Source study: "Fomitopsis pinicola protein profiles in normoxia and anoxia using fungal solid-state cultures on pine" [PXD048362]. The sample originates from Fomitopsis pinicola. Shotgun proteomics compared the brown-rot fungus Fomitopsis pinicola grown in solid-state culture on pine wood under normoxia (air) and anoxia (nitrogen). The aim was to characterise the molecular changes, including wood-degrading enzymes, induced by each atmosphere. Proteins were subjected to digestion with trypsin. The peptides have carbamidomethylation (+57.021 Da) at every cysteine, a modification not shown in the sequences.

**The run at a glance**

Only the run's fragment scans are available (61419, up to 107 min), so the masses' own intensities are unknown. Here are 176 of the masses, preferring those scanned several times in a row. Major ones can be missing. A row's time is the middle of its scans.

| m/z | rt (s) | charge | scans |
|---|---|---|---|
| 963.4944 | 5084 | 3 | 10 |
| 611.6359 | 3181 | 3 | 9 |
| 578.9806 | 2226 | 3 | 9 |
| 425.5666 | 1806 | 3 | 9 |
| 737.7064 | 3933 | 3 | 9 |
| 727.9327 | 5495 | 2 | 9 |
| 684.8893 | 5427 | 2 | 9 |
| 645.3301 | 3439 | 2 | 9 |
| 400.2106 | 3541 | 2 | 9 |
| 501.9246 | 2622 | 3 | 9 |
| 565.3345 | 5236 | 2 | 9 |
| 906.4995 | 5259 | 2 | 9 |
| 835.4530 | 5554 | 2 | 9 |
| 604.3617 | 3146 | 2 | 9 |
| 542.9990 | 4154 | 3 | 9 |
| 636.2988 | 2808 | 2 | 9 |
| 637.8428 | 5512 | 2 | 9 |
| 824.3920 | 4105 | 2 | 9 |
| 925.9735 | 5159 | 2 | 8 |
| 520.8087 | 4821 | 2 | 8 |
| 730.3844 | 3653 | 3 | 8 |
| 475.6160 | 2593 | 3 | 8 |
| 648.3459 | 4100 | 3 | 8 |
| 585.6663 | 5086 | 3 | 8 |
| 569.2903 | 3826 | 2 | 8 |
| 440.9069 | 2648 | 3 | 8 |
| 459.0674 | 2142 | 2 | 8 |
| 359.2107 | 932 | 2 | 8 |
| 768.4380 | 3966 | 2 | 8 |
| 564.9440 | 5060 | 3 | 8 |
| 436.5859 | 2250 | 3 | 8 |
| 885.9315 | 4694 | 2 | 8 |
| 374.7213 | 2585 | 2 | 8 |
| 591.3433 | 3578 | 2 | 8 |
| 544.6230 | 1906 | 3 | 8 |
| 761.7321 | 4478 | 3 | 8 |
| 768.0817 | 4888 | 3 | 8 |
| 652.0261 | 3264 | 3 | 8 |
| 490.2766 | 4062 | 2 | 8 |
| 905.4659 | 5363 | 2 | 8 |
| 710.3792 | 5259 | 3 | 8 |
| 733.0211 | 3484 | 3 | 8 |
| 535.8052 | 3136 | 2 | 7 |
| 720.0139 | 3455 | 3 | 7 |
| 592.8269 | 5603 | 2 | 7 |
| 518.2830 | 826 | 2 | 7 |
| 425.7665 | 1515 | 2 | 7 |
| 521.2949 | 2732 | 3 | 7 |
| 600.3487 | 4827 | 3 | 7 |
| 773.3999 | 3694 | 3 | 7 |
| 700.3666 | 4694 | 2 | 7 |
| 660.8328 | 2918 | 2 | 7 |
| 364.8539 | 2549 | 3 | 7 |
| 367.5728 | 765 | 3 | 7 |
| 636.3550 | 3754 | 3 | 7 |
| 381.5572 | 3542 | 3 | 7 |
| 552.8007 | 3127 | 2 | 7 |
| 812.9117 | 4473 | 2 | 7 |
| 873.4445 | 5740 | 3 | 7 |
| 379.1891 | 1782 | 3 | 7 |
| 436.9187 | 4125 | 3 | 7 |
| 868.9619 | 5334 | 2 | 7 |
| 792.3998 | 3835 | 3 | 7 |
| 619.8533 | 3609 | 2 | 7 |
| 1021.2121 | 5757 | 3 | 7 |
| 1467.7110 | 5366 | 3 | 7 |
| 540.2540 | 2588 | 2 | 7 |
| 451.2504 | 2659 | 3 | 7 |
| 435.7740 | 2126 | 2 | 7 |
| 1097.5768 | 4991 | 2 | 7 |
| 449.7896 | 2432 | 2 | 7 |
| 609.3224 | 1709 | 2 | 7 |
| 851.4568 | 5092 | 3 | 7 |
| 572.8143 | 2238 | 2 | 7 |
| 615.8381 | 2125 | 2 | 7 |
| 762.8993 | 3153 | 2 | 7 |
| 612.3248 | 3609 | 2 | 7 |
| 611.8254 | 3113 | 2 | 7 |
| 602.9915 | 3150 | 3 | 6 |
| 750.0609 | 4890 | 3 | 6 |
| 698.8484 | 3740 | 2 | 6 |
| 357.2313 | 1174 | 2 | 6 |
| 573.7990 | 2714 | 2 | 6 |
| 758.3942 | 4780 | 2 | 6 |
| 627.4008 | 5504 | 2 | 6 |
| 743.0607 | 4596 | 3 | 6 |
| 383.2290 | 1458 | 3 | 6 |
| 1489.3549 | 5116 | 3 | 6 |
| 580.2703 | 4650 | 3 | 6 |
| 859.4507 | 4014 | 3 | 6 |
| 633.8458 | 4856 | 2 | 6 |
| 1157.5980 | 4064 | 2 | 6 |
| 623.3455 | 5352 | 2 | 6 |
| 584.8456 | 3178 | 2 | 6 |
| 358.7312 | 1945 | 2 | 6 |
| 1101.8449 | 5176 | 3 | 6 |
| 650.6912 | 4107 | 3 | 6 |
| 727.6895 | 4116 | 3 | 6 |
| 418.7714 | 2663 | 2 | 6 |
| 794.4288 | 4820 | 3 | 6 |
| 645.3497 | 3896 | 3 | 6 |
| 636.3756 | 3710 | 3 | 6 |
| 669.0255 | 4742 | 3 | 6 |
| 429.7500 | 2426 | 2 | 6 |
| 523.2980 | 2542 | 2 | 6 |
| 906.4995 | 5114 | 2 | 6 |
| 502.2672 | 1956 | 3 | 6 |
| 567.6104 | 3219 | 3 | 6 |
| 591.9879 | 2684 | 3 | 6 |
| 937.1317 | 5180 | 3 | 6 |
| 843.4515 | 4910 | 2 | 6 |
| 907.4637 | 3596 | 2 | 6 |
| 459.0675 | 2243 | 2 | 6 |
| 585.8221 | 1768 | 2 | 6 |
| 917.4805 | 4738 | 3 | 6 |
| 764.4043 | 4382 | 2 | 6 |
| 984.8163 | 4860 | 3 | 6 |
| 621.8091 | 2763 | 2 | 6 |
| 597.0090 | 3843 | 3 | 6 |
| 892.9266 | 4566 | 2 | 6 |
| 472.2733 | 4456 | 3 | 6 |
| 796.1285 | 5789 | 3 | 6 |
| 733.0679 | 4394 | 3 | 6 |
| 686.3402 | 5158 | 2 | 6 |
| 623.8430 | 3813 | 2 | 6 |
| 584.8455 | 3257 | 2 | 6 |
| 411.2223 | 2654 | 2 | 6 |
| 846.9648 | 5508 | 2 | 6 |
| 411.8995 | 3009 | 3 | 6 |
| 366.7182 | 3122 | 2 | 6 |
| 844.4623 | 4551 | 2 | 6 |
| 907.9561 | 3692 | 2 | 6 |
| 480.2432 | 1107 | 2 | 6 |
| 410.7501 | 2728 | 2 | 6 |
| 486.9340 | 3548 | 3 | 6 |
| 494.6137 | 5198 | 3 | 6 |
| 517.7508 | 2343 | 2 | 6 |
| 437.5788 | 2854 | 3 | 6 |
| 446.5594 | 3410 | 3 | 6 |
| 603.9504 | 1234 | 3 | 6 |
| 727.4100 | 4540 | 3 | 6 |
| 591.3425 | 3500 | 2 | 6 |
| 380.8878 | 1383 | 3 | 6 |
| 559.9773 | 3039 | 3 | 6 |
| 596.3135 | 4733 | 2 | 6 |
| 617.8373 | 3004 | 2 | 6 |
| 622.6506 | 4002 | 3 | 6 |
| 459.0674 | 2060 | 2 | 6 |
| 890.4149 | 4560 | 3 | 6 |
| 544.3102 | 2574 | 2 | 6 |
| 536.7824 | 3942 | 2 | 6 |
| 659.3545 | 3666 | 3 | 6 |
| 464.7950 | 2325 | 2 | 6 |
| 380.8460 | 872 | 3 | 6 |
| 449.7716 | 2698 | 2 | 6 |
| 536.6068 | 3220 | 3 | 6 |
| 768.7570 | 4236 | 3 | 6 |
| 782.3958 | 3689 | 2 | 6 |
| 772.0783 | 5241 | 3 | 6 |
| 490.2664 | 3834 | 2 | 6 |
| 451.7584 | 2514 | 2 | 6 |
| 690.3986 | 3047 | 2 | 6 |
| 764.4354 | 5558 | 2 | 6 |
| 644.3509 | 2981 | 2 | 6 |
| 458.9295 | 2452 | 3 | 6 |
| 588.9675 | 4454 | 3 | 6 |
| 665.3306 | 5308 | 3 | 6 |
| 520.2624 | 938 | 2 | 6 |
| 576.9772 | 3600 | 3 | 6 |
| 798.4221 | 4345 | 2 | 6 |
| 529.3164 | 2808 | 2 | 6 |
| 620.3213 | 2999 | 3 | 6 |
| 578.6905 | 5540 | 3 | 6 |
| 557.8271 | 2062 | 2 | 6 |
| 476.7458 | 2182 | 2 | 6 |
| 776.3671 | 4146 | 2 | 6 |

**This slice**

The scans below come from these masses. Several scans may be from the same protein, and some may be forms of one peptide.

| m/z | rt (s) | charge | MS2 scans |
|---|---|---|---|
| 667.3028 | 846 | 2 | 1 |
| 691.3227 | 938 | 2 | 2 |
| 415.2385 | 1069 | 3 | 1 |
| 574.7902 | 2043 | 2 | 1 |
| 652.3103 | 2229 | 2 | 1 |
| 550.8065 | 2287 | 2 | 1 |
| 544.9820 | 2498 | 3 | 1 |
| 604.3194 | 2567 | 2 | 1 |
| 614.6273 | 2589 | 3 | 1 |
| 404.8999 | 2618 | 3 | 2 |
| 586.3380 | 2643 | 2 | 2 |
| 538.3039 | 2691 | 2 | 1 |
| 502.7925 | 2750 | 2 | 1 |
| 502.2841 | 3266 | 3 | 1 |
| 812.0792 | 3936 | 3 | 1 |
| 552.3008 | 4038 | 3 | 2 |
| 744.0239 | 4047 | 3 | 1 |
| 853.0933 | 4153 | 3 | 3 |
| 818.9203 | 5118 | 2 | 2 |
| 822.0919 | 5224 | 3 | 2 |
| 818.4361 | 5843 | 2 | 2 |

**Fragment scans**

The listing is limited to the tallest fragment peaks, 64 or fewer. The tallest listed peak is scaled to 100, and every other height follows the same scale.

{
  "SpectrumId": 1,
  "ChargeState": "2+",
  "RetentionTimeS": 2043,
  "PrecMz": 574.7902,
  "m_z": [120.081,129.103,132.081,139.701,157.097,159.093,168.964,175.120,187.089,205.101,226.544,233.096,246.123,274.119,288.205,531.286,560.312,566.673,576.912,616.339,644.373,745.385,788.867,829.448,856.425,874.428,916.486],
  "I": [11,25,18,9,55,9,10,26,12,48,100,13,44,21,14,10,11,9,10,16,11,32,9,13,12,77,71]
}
Putative peptide: TMSGQLNELR
ID confidence: 99%
Source protein: Kinesin motor domain-containing protein (FOMPIDRAFT_1021204, S8FYL1, Fomitopsis schrenkii)
Identified fragments: 916.486 (y8); 205.101 (a2); 175.120 (y1); 288.205 (y2); 233.096 (b2); 829.448 (y7); 644.373 (y5); 531.286 (y4)

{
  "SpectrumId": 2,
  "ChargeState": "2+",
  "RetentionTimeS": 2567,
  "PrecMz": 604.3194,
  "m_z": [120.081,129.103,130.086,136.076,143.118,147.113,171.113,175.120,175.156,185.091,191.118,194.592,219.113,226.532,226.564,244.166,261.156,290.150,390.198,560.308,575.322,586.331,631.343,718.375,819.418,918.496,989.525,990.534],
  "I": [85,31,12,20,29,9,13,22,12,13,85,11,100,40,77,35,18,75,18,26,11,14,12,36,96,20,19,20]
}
Putative peptide: AFAVTSAGIEGGK
ID confidence: 99%
Source protein: Kinesin motor domain-containing protein (FOMPIDRAFT_1021204, S8FYL1, Fomitopsis schrenkii)
Identified fragments: 219.113 (b2); 819.418 (y9); 120.081 (F immonium); 191.118 (a2); 290.150 (b3); 718.375 (y8); 129.103 (y1-H2O); 143.118 (internal AV-CO); 560.308 (y6); 918.496 (y10); 990.534 (y11 isotope); 989.525 (y11); 390.198 (y4); 261.156 (y3); 171.113 (internal AV); 631.343 (y7); 130.086 (y1-NH3); 147.113 (y1)

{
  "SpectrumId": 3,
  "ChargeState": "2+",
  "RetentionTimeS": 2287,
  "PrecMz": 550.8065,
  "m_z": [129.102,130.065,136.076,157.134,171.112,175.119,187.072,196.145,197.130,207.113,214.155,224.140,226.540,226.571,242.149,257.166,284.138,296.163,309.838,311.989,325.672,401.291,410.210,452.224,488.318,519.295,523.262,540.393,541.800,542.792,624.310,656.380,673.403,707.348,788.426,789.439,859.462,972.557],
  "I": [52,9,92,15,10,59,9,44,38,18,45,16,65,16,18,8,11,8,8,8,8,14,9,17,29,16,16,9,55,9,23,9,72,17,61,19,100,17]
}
Putative peptide: QLADGQSLIR
ID confidence: 99%
Source protein: Kinesin motor domain-containing protein (FOMPIDRAFT_1021204, S8FYL1, Fomitopsis schrenkii)
Identified fragments: 859.462 (y8); 673.403 (y6); 788.426 (y7); 175.119 (y1); 541.800 (p-H2O++); 214.155 (a2); 488.318 (y4); 242.149 (b2); 972.557 (y9); 224.140 (b2-H2O); 401.291 (y3); 656.380 (y6-NH3); 187.072 (internal AD); 410.210 (b4-H2O); 296.163 (b3-NH3)

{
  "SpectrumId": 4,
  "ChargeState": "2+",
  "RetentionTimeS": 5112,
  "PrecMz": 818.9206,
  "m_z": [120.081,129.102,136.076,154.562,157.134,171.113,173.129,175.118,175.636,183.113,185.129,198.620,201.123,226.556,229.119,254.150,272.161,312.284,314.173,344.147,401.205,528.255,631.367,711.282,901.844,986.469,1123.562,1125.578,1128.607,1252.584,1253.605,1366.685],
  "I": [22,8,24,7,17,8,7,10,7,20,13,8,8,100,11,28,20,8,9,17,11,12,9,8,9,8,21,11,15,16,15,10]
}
Putative peptide: ISALEAEYEELLEK
ID confidence: 90%
Source protein: Kinesin motor domain-containing protein (FOMPIDRAFT_1021204, S8FYL1, Fomitopsis schrenkii)
Identified fragments: 254.150 (b3-H2O); 136.076 (Y immonium); 1123.562 (y9); 272.161 (b3); 183.113 (b2-H2O); 1252.584 (y10); 401.205 (internal SALE); 314.173 (internal ALE); 631.367 (y5); 129.102 (y1-H2O); 201.123 (b2); 173.129 (a2)

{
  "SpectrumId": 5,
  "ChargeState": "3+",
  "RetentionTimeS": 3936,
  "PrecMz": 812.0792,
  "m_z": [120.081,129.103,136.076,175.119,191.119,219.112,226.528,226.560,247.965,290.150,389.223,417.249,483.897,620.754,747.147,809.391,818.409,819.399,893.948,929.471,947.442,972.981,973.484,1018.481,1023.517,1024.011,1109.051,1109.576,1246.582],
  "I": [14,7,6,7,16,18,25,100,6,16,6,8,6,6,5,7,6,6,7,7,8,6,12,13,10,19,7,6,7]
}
Putative peptide: AFAVTSAGIEGGKNLAESAQDLER
ID confidence: 90%
Source protein: Kinesin motor domain-containing protein (FOMPIDRAFT_1021204, S8FYL1, Fomitopsis schrenkii)
Identified fragments: 1024.011 (y20++ isotope); 219.112 (b2); 191.119 (a2); 290.150 (b3); 120.081 (F immonium); 1018.481 (y9); 973.484 (y19++ isotope); 1023.517 (y20++); 417.249 (y3); 947.442 (y8); 175.119 (y1); 929.471 (y18++); 893.948 (y17++); 389.223 (b4); 972.981 (y19++); 818.409 (y7)

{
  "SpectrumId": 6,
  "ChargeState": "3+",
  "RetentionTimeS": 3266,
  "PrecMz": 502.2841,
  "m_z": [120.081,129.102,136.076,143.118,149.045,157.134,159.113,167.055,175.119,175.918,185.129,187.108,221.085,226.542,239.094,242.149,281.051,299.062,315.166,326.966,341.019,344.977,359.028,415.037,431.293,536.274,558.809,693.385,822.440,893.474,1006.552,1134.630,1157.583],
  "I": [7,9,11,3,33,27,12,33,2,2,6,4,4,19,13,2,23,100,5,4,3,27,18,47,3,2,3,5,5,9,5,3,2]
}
Putative peptide: AISVQLAEFDGVKK
ID confidence: 99%
Source protein: Kinesin motor domain-containing protein (FOMPIDRAFT_1021204, S8FYL1, Fomitopsis schrenkii)
Identified fragments: 157.134 (a2); 129.102 (y1-H2O); 893.474 (y8); 120.081 (F immonium); 185.129 (b2); 693.385 (y6); 822.440 (y7); 1006.552 (y9); 558.809 (y10-H2O++); 431.293 (y4); 1134.630 (y10)

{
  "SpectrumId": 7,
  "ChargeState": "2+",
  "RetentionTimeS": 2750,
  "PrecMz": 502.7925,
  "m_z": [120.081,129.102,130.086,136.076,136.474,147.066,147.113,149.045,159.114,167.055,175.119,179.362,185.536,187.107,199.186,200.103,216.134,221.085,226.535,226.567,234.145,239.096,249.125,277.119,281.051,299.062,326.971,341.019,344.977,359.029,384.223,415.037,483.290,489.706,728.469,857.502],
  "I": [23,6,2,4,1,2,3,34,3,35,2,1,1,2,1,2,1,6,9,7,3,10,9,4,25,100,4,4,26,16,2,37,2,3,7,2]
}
Putative peptide: FEAQLAVVK
ID confidence: 90%
Source protein: Kinesin motor domain-containing protein (FOMPIDRAFT_1021204, S8FYL1, Fomitopsis schrenkii)
Identified fragments: 120.081 (F immonium); 249.125 (a2); 728.469 (y7); 129.102 (y1-H2O); 277.119 (b2); 147.113 (y1); 857.502 (y8); 130.086 (y1-NH3)

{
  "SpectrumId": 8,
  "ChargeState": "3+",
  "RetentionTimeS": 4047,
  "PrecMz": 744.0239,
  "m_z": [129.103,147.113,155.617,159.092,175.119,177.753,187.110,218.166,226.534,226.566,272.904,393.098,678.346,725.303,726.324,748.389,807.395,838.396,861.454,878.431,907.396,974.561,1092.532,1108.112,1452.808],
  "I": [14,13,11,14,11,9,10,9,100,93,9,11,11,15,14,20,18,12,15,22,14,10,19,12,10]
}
Putative peptide: TIHEEEVSNVDVAESMAELK
ID confidence: 90%
Source protein: Kinesin motor domain-containing protein (FOMPIDRAFT_1021204, S8FYL1, Fomitopsis schrenkii)
Identified fragments: 878.431 (y8); 1092.532 (y10); 807.395 (y7); 129.103 (y1-H2O); 147.113 (y1); 838.396 (b7); 678.346 (y6)

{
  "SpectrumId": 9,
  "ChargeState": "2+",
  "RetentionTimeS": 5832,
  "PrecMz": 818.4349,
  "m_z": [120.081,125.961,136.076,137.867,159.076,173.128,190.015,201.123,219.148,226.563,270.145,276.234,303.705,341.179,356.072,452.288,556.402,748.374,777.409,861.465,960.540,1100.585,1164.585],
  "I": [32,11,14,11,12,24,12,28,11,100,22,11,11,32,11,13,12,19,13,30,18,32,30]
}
Putative peptide: SLSALGM(+15.99)VINALTDSK
ID confidence: 90%
Source protein: Kinesin motor domain-containing protein (FOMPIDRAFT_1021204, S8FYL1, Fomitopsis schrenkii)
Identified fragments: 341.179 (b4-H2O); 1100.585 (y11-CH4SO); 1164.585 (y11); 861.465 (y8); 201.123 (b2); 173.128 (a2); 270.145 (b3-H2O); 748.374 (y7); 960.540 (y9)

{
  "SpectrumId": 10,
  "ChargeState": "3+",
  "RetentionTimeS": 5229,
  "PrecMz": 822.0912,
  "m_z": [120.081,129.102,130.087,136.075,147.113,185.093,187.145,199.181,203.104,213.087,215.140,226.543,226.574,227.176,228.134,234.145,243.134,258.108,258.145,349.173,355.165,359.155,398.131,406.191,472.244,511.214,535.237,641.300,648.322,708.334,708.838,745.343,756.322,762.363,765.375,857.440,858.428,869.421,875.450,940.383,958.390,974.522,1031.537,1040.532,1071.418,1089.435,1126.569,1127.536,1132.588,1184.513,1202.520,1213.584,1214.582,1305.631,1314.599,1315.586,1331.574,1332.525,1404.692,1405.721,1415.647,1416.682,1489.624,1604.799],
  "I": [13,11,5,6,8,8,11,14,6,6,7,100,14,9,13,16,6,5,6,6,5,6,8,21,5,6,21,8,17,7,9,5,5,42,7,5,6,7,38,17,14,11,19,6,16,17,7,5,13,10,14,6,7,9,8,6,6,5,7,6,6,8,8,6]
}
Putative peptide: ITEQIFQSIVESDSHLEYVVK
ID confidence: 90%
Source protein: Kinesin motor domain-containing protein (FOMPIDRAFT_1021204, S8FYL1, Fomitopsis schrenkii)
Identified fragments: 120.081 (F immonium); 974.522 (y8); 129.102 (y1-H2O); 187.145 (a2); 1305.631 (y11); 147.113 (y1); 215.140 (b2); 1404.692 (y12); 1604.799 (y14); 136.075 (Y immonium); 858.428 (y15-NH3++); 472.244 (b4); 130.087 (y1-NH3)
Another precursor seems to contribute: EGNDLYHEMIETGVINLEGDSK [z=3] - 234.145 (y2); 349.173 (y3); 406.191 (y4); 535.237 (y5); 648.322 (y6); 762.363 (y7); 875.450 (y8); 958.390 (b8); 1031.537 (y10); 1089.435 (b9); 1132.588 (y11); 1202.520 (b10); 1489.624 (b13)

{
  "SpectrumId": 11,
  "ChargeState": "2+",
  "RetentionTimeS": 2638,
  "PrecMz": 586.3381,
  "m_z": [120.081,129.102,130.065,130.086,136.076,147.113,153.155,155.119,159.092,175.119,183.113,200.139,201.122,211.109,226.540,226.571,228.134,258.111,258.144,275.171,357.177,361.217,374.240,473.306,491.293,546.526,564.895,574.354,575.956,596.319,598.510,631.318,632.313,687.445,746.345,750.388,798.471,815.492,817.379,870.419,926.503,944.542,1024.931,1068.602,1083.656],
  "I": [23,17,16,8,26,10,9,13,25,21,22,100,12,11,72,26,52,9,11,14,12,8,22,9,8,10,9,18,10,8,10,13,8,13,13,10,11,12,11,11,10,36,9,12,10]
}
Putative peptide: NLEQLTVVQK
ID confidence: 99%
Source protein: Kinesin motor domain-containing protein (FOMPIDRAFT_1021204, S8FYL1, Fomitopsis schrenkii)
Identified fragments: 200.139 (a2); 228.134 (b2); 944.542 (y8); 374.240 (y3); 183.113 (internal TV-H2O); 574.354 (y5); 129.102 (y1-H2O); 275.171 (y2); 687.445 (y6); 357.177 (b3); 201.122 (internal TV); 815.492 (y7); 211.109 (b2-NH3); 258.144 (y2-NH3); 798.471 (y7-NH3); 147.113 (y1); 473.306 (y4); 130.086 (y1-NH3)

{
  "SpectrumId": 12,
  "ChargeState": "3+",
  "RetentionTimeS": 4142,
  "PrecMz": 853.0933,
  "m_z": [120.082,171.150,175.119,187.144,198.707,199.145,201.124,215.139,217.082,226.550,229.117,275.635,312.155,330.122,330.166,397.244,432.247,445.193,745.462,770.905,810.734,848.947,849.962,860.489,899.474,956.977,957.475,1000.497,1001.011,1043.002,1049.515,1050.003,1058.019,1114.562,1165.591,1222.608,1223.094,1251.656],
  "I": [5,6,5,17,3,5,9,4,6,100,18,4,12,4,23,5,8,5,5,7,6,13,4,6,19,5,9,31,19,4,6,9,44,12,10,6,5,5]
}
Putative peptide: LDTIDSDTGVSTLTYDDITTVRR
ID confidence: 99%
Source protein: Kinesin motor domain-containing protein (FOMPIDRAFT_1021204, S8FYL1, Fomitopsis schrenkii)
Identified fragments: 1058.019 (y19++); 1000.497 (y18++); 330.166 (b3); 899.474 (y16++); 229.117 (b2); 187.144 (internal TI-CO); 848.947 (y15++); 1114.562 (y20++); 312.155 (b3-H2O); 201.124 (a2); 957.475 (y17++ isotope); 770.905 (y13++); 1049.515 (y19-NH3++); 217.082 (internal DT); 860.489 (y7); 1222.608 (y22++); 956.977 (y17++); 175.119 (y1); 745.462 (y6); 445.193 (internal DTID); 215.139 (internal TI)

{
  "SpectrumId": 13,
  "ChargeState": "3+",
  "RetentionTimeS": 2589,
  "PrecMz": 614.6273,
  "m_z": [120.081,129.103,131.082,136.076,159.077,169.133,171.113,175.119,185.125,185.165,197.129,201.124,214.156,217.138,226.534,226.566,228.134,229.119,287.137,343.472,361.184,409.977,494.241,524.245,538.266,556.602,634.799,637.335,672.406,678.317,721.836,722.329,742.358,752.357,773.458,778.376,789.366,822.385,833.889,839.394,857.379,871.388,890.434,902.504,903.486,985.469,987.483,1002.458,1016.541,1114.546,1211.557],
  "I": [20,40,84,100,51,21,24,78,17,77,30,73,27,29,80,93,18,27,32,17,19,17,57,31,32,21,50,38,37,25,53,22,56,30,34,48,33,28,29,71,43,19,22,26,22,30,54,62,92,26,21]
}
Putative peptide: SAQLSSGPEKDGFTFDR
ID confidence: 99%
Source protein: Kinesin motor domain-containing protein (FOMPIDRAFT_1021204, S8FYL1, Fomitopsis schrenkii)
Identified fragments: 131.082 (a2); 175.119 (y1); 839.394 (b9-H2O); 742.358 (y6); 721.836 (y13++); 159.077 (b2); 634.799 (y11++); 778.376 (y14++); 857.379 (y7); 538.266 (y4); 287.137 (b3); 985.469 (y8); 833.889 (y15-NH3++); 678.317 (y12++); 1211.557 (y10); 120.081 (F immonium)

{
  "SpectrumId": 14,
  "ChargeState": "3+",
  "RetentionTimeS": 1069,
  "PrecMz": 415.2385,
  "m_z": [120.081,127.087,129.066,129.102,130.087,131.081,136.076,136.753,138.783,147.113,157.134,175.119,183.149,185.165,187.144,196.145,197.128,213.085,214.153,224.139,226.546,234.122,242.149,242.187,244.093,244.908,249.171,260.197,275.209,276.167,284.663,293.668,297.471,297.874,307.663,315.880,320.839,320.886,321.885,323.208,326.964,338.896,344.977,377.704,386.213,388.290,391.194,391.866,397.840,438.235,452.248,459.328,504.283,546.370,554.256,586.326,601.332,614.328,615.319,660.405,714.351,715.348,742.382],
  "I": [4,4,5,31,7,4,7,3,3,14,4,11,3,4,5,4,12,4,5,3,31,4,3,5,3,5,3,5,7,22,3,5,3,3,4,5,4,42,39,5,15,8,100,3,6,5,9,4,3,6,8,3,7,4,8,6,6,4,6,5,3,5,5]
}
Putative peptide: QLVDQNSALKK
ID confidence: 90%
Source protein: Kinesin motor domain-containing protein (FOMPIDRAFT_1021204, S8FYL1, Fomitopsis schrenkii)
Identified fragments: 129.102 (y1-H2O); 147.113 (y1); 452.248 (y8++); 130.087 (y1-NH3); 275.209 (y2); 438.235 (b4-H2O); 660.405 (y6); 323.208 (b3-H2O); 214.153 (a2); 388.290 (y3); 546.370 (y5); 242.149 (b2); 224.139 (b2-H2O); 459.328 (y4)

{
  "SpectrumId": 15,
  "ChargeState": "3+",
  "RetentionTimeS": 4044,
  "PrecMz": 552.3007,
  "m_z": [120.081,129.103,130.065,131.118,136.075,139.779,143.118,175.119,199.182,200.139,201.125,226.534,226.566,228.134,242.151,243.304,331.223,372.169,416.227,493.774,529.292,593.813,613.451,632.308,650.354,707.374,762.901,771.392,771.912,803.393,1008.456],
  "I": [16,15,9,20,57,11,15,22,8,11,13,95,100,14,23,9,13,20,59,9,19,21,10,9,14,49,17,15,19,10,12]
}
Putative peptide: IQNLEALLQDADRR
ID confidence: 99%
Source protein: Kinesin motor domain-containing protein (FOMPIDRAFT_1021204, S8FYL1, Fomitopsis schrenkii)
Identified fragments: 707.374 (y12++); 242.151 (b2); 175.119 (y1); 593.813 (y10++); 372.169 (y6-NH3++); 529.292 (y9++); 762.901 (y13-NH3++); 771.392 (y13++); 650.354 (y11++); 331.223 (y2); 493.774 (y8++); 632.308 (y5)

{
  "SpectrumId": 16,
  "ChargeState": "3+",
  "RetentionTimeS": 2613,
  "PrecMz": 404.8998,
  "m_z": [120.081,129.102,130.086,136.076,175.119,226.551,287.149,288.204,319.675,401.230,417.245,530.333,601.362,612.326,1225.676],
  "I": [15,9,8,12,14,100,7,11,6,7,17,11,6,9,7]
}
Putative peptide: FRPPNALELR
ID confidence: 99%
Source protein: Kinesin motor domain-containing protein (FOMPIDRAFT_1021204, S8FYL1, Fomitopsis schrenkii)
Identified fragments: 417.245 (y3); 120.081 (F immonium); 175.119 (y1); 530.333 (y4); 288.204 (y2); 612.326 (b5); 287.149 (b2-NH3); 401.230 (b3); 601.362 (y5)

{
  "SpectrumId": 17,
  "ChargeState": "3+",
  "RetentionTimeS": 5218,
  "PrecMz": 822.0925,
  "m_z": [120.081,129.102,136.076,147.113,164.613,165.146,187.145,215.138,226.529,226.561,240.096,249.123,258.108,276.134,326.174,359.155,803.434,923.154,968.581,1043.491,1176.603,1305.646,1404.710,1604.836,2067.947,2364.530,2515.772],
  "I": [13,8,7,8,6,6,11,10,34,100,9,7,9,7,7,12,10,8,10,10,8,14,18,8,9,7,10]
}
The same precursor as scan 10 and at about the same time. Shared peaks include scan 10's b2, y1, y11 and y12.
Putative peptide: ITEQIFQSIVESDSHLEYVVK
ID confidence: 90%
Source protein: Kinesin motor domain-containing protein (FOMPIDRAFT_1021204, S8FYL1, Fomitopsis schrenkii)
Identified fragments: 1404.710 (y12); 1305.646 (y11); 120.081 (F immonium); 187.145 (a2); 215.138 (b2); 1604.836 (y14); 147.113 (y1); 1176.603 (y10); 129.102 (y1-H2O); 326.174 (b3-H2O); 136.076 (Y immonium); 164.613 (y3-NH3++)

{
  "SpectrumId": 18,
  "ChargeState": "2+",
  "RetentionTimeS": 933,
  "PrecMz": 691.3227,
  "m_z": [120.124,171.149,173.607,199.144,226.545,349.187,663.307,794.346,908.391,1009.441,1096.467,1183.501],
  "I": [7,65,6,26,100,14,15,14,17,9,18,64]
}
Putative peptide: VVSSTNMNAESSR
ID confidence: 99%
Source protein: Kinesin motor domain-containing protein (FOMPIDRAFT_1021204, S8FYL1, Fomitopsis schrenkii)
Identified fragments: 171.149 (a2); 1183.501 (y11); 199.144 (b2); 1096.467 (y10); 908.391 (y8); 663.307 (y6); 794.346 (y7); 349.187 (y3); 1009.441 (y9)

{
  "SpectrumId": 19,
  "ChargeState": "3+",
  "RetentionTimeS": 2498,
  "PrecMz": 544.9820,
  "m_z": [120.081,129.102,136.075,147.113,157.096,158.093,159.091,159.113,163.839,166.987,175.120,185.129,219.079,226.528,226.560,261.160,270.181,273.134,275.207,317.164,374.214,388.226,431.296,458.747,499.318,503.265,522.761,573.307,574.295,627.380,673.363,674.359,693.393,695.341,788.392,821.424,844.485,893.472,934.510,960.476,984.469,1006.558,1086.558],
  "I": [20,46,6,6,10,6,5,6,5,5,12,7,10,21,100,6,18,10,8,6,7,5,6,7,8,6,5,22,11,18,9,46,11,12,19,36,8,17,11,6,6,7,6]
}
Against scan 6, this peptide measures about 128.09 Da heavier. Shared peaks include scan 6's y4, y6, y8 and y9.
Putative peptide: KAISVQLAEFDGVKK
ID confidence: 99%
Source protein: Kinesin motor domain-containing protein (FOMPIDRAFT_1021204, S8FYL1, Fomitopsis schrenkii)
Identified fragments: 129.102 (y1-H2O); 120.081 (F immonium); 627.380 (b6); 893.472 (y8); 693.393 (y6); 275.207 (y2); 499.318 (b5); 1006.558 (y9); 147.113 (y1); 431.296 (y4)

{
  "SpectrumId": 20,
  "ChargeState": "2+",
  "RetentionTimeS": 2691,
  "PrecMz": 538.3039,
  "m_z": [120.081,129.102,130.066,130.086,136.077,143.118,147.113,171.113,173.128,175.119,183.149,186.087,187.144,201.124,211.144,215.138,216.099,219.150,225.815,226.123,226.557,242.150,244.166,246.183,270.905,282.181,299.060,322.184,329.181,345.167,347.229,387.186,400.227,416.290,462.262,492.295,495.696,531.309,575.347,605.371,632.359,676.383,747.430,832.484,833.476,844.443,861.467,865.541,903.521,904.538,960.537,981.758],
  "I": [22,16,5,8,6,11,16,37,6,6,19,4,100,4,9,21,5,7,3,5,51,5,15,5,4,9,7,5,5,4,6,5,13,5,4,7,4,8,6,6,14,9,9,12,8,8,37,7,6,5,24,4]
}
Putative peptide: TLNATIDSLK
ID confidence: 99%
Source protein: Kinesin motor domain-containing protein (FOMPIDRAFT_1021204, S8FYL1, Fomitopsis schrenkii)
Identified fragments: 187.144 (a2); 861.467 (y8); 215.138 (b2); 147.113 (y1); 129.102 (y1-H2O); 676.383 (y6); 747.430 (y7); 844.443 (y8-NH3); 130.086 (y1-NH3); 347.229 (y3); 575.347 (y5); 329.181 (b3); 462.262 (y4)

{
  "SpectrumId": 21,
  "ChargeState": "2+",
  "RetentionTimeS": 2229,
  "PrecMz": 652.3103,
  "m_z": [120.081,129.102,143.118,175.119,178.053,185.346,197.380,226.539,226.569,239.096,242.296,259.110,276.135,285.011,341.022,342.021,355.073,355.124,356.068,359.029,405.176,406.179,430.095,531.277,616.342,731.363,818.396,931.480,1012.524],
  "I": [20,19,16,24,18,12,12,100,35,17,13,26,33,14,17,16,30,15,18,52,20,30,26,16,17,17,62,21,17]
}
Putative peptide: ENELSDQLAER
ID confidence: 99%
Source protein: Kinesin motor domain-containing protein (FOMPIDRAFT_1021204, S8FYL1, Fomitopsis schrenkii)
Identified fragments: 818.396 (y7); 175.119 (y1); 931.480 (y8); 616.342 (y5); 731.363 (y6); 355.124 (b3-H2O)

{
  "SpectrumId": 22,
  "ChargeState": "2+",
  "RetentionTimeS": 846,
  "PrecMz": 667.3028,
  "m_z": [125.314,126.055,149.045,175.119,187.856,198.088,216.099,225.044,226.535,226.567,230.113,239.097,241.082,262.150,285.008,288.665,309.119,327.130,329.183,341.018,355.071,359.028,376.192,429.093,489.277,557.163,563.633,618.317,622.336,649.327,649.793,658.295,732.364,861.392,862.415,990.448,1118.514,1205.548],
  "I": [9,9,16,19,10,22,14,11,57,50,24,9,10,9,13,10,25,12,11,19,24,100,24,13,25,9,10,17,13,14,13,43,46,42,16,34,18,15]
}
Putative peptide: QSQEENELNSR
ID confidence: 99%
Source protein: Kinesin motor domain-containing protein (FOMPIDRAFT_1021204, S8FYL1, Fomitopsis schrenkii)
Identified fragments: 732.364 (y6); 658.295 (p-H2O++); 861.392 (y7); 990.448 (y8); 489.277 (y4); 376.192 (y3); 198.088 (b2-H2O); 175.119 (y1); 1118.514 (y9); 618.317 (y5); 1205.548 (y10); 216.099 (b2); 327.130 (b3-NH3); 262.150 (y2)

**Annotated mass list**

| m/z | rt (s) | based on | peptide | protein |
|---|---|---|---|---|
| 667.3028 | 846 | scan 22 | QSQEENELNSR | Kinesin motor domain-containing protein (S8FYL1) |
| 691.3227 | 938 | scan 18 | VVSSTNMNAESSR | Kinesin motor domain-containing protein (S8FYL1) |
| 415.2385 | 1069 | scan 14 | QLVDQNSALKK | Kinesin motor domain-containing protein (S8FYL1) |
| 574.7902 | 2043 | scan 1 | TMSGQLNELR | Kinesin motor domain-containing protein (S8FYL1) |
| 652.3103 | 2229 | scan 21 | ENELSDQLAER | Kinesin motor domain-containing protein (S8FYL1) |
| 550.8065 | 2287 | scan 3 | QLADGQSLIR | Kinesin motor domain-containing protein (S8FYL1) |
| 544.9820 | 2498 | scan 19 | KAISVQLAEFDGVKK | Kinesin motor domain-containing protein (S8FYL1) |
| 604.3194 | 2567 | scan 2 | AFAVTSAGIEGGK | Kinesin motor domain-containing protein (S8FYL1) |
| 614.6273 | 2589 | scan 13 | SAQLSSGPEKDGFTFDR | Kinesin motor domain-containing protein (S8FYL1) |
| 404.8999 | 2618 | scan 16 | FRPPNALELR | Kinesin motor domain-containing protein (S8FYL1) |
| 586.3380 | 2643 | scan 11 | NLEQLTVVQK | Kinesin motor domain-containing protein (S8FYL1) |
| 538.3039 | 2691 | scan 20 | TLNATIDSLK | Kinesin motor domain-containing protein (S8FYL1) |
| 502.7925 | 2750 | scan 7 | FEAQLAVVK | Kinesin motor domain-containing protein (S8FYL1) |
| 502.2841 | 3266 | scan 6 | AISVQLAEFDGVKK | Kinesin motor domain-containing protein (S8FYL1) |
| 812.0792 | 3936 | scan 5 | AFAVTSAGIEGGKNLAESAQDLER | Kinesin motor domain-containing protein (S8FYL1) |
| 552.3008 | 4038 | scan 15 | IQNLEALLQDADRR | Kinesin motor domain-containing protein (S8FYL1) |
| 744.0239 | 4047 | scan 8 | TIHEEEVSNVDVAESMAELK | Kinesin motor domain-containing protein (S8FYL1) |
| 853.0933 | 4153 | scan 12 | LDTIDSDTGVSTLTYDDITTVRR | Kinesin motor domain-containing protein (S8FYL1) |
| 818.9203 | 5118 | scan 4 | ISALEAEYEELLEK | Kinesin motor domain-containing protein (S8FYL1) |
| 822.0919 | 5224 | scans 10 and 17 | ITEQIFQSIVESDSHLEYVVK | Kinesin motor domain-containing protein (S8FYL1) |
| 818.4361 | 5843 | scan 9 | SLSALGM(+15.99)VINALTDSK | Kinesin motor domain-containing protein (S8FYL1) |

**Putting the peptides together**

- Scans 1, 2, 3, 4, 5, 6, 7, 8, 9, 10, 11, 12, 13, 14, 15, 16, 17, 18, 19, 20, 21 and 22: 21 peptides of Kinesin motor domain-containing protein (FOMPIDRAFT_1021204, S8FYL1, Fomitopsis schrenkii). These scans cover residues 12-21, 41-57, 119-139, 199-211, 265-280, 454-464, 498-507, 595-627, 635-645, 654-687, 721-730, 739-762, 765-779, 828-848, 864-877 and 885-893 of its 969 residues.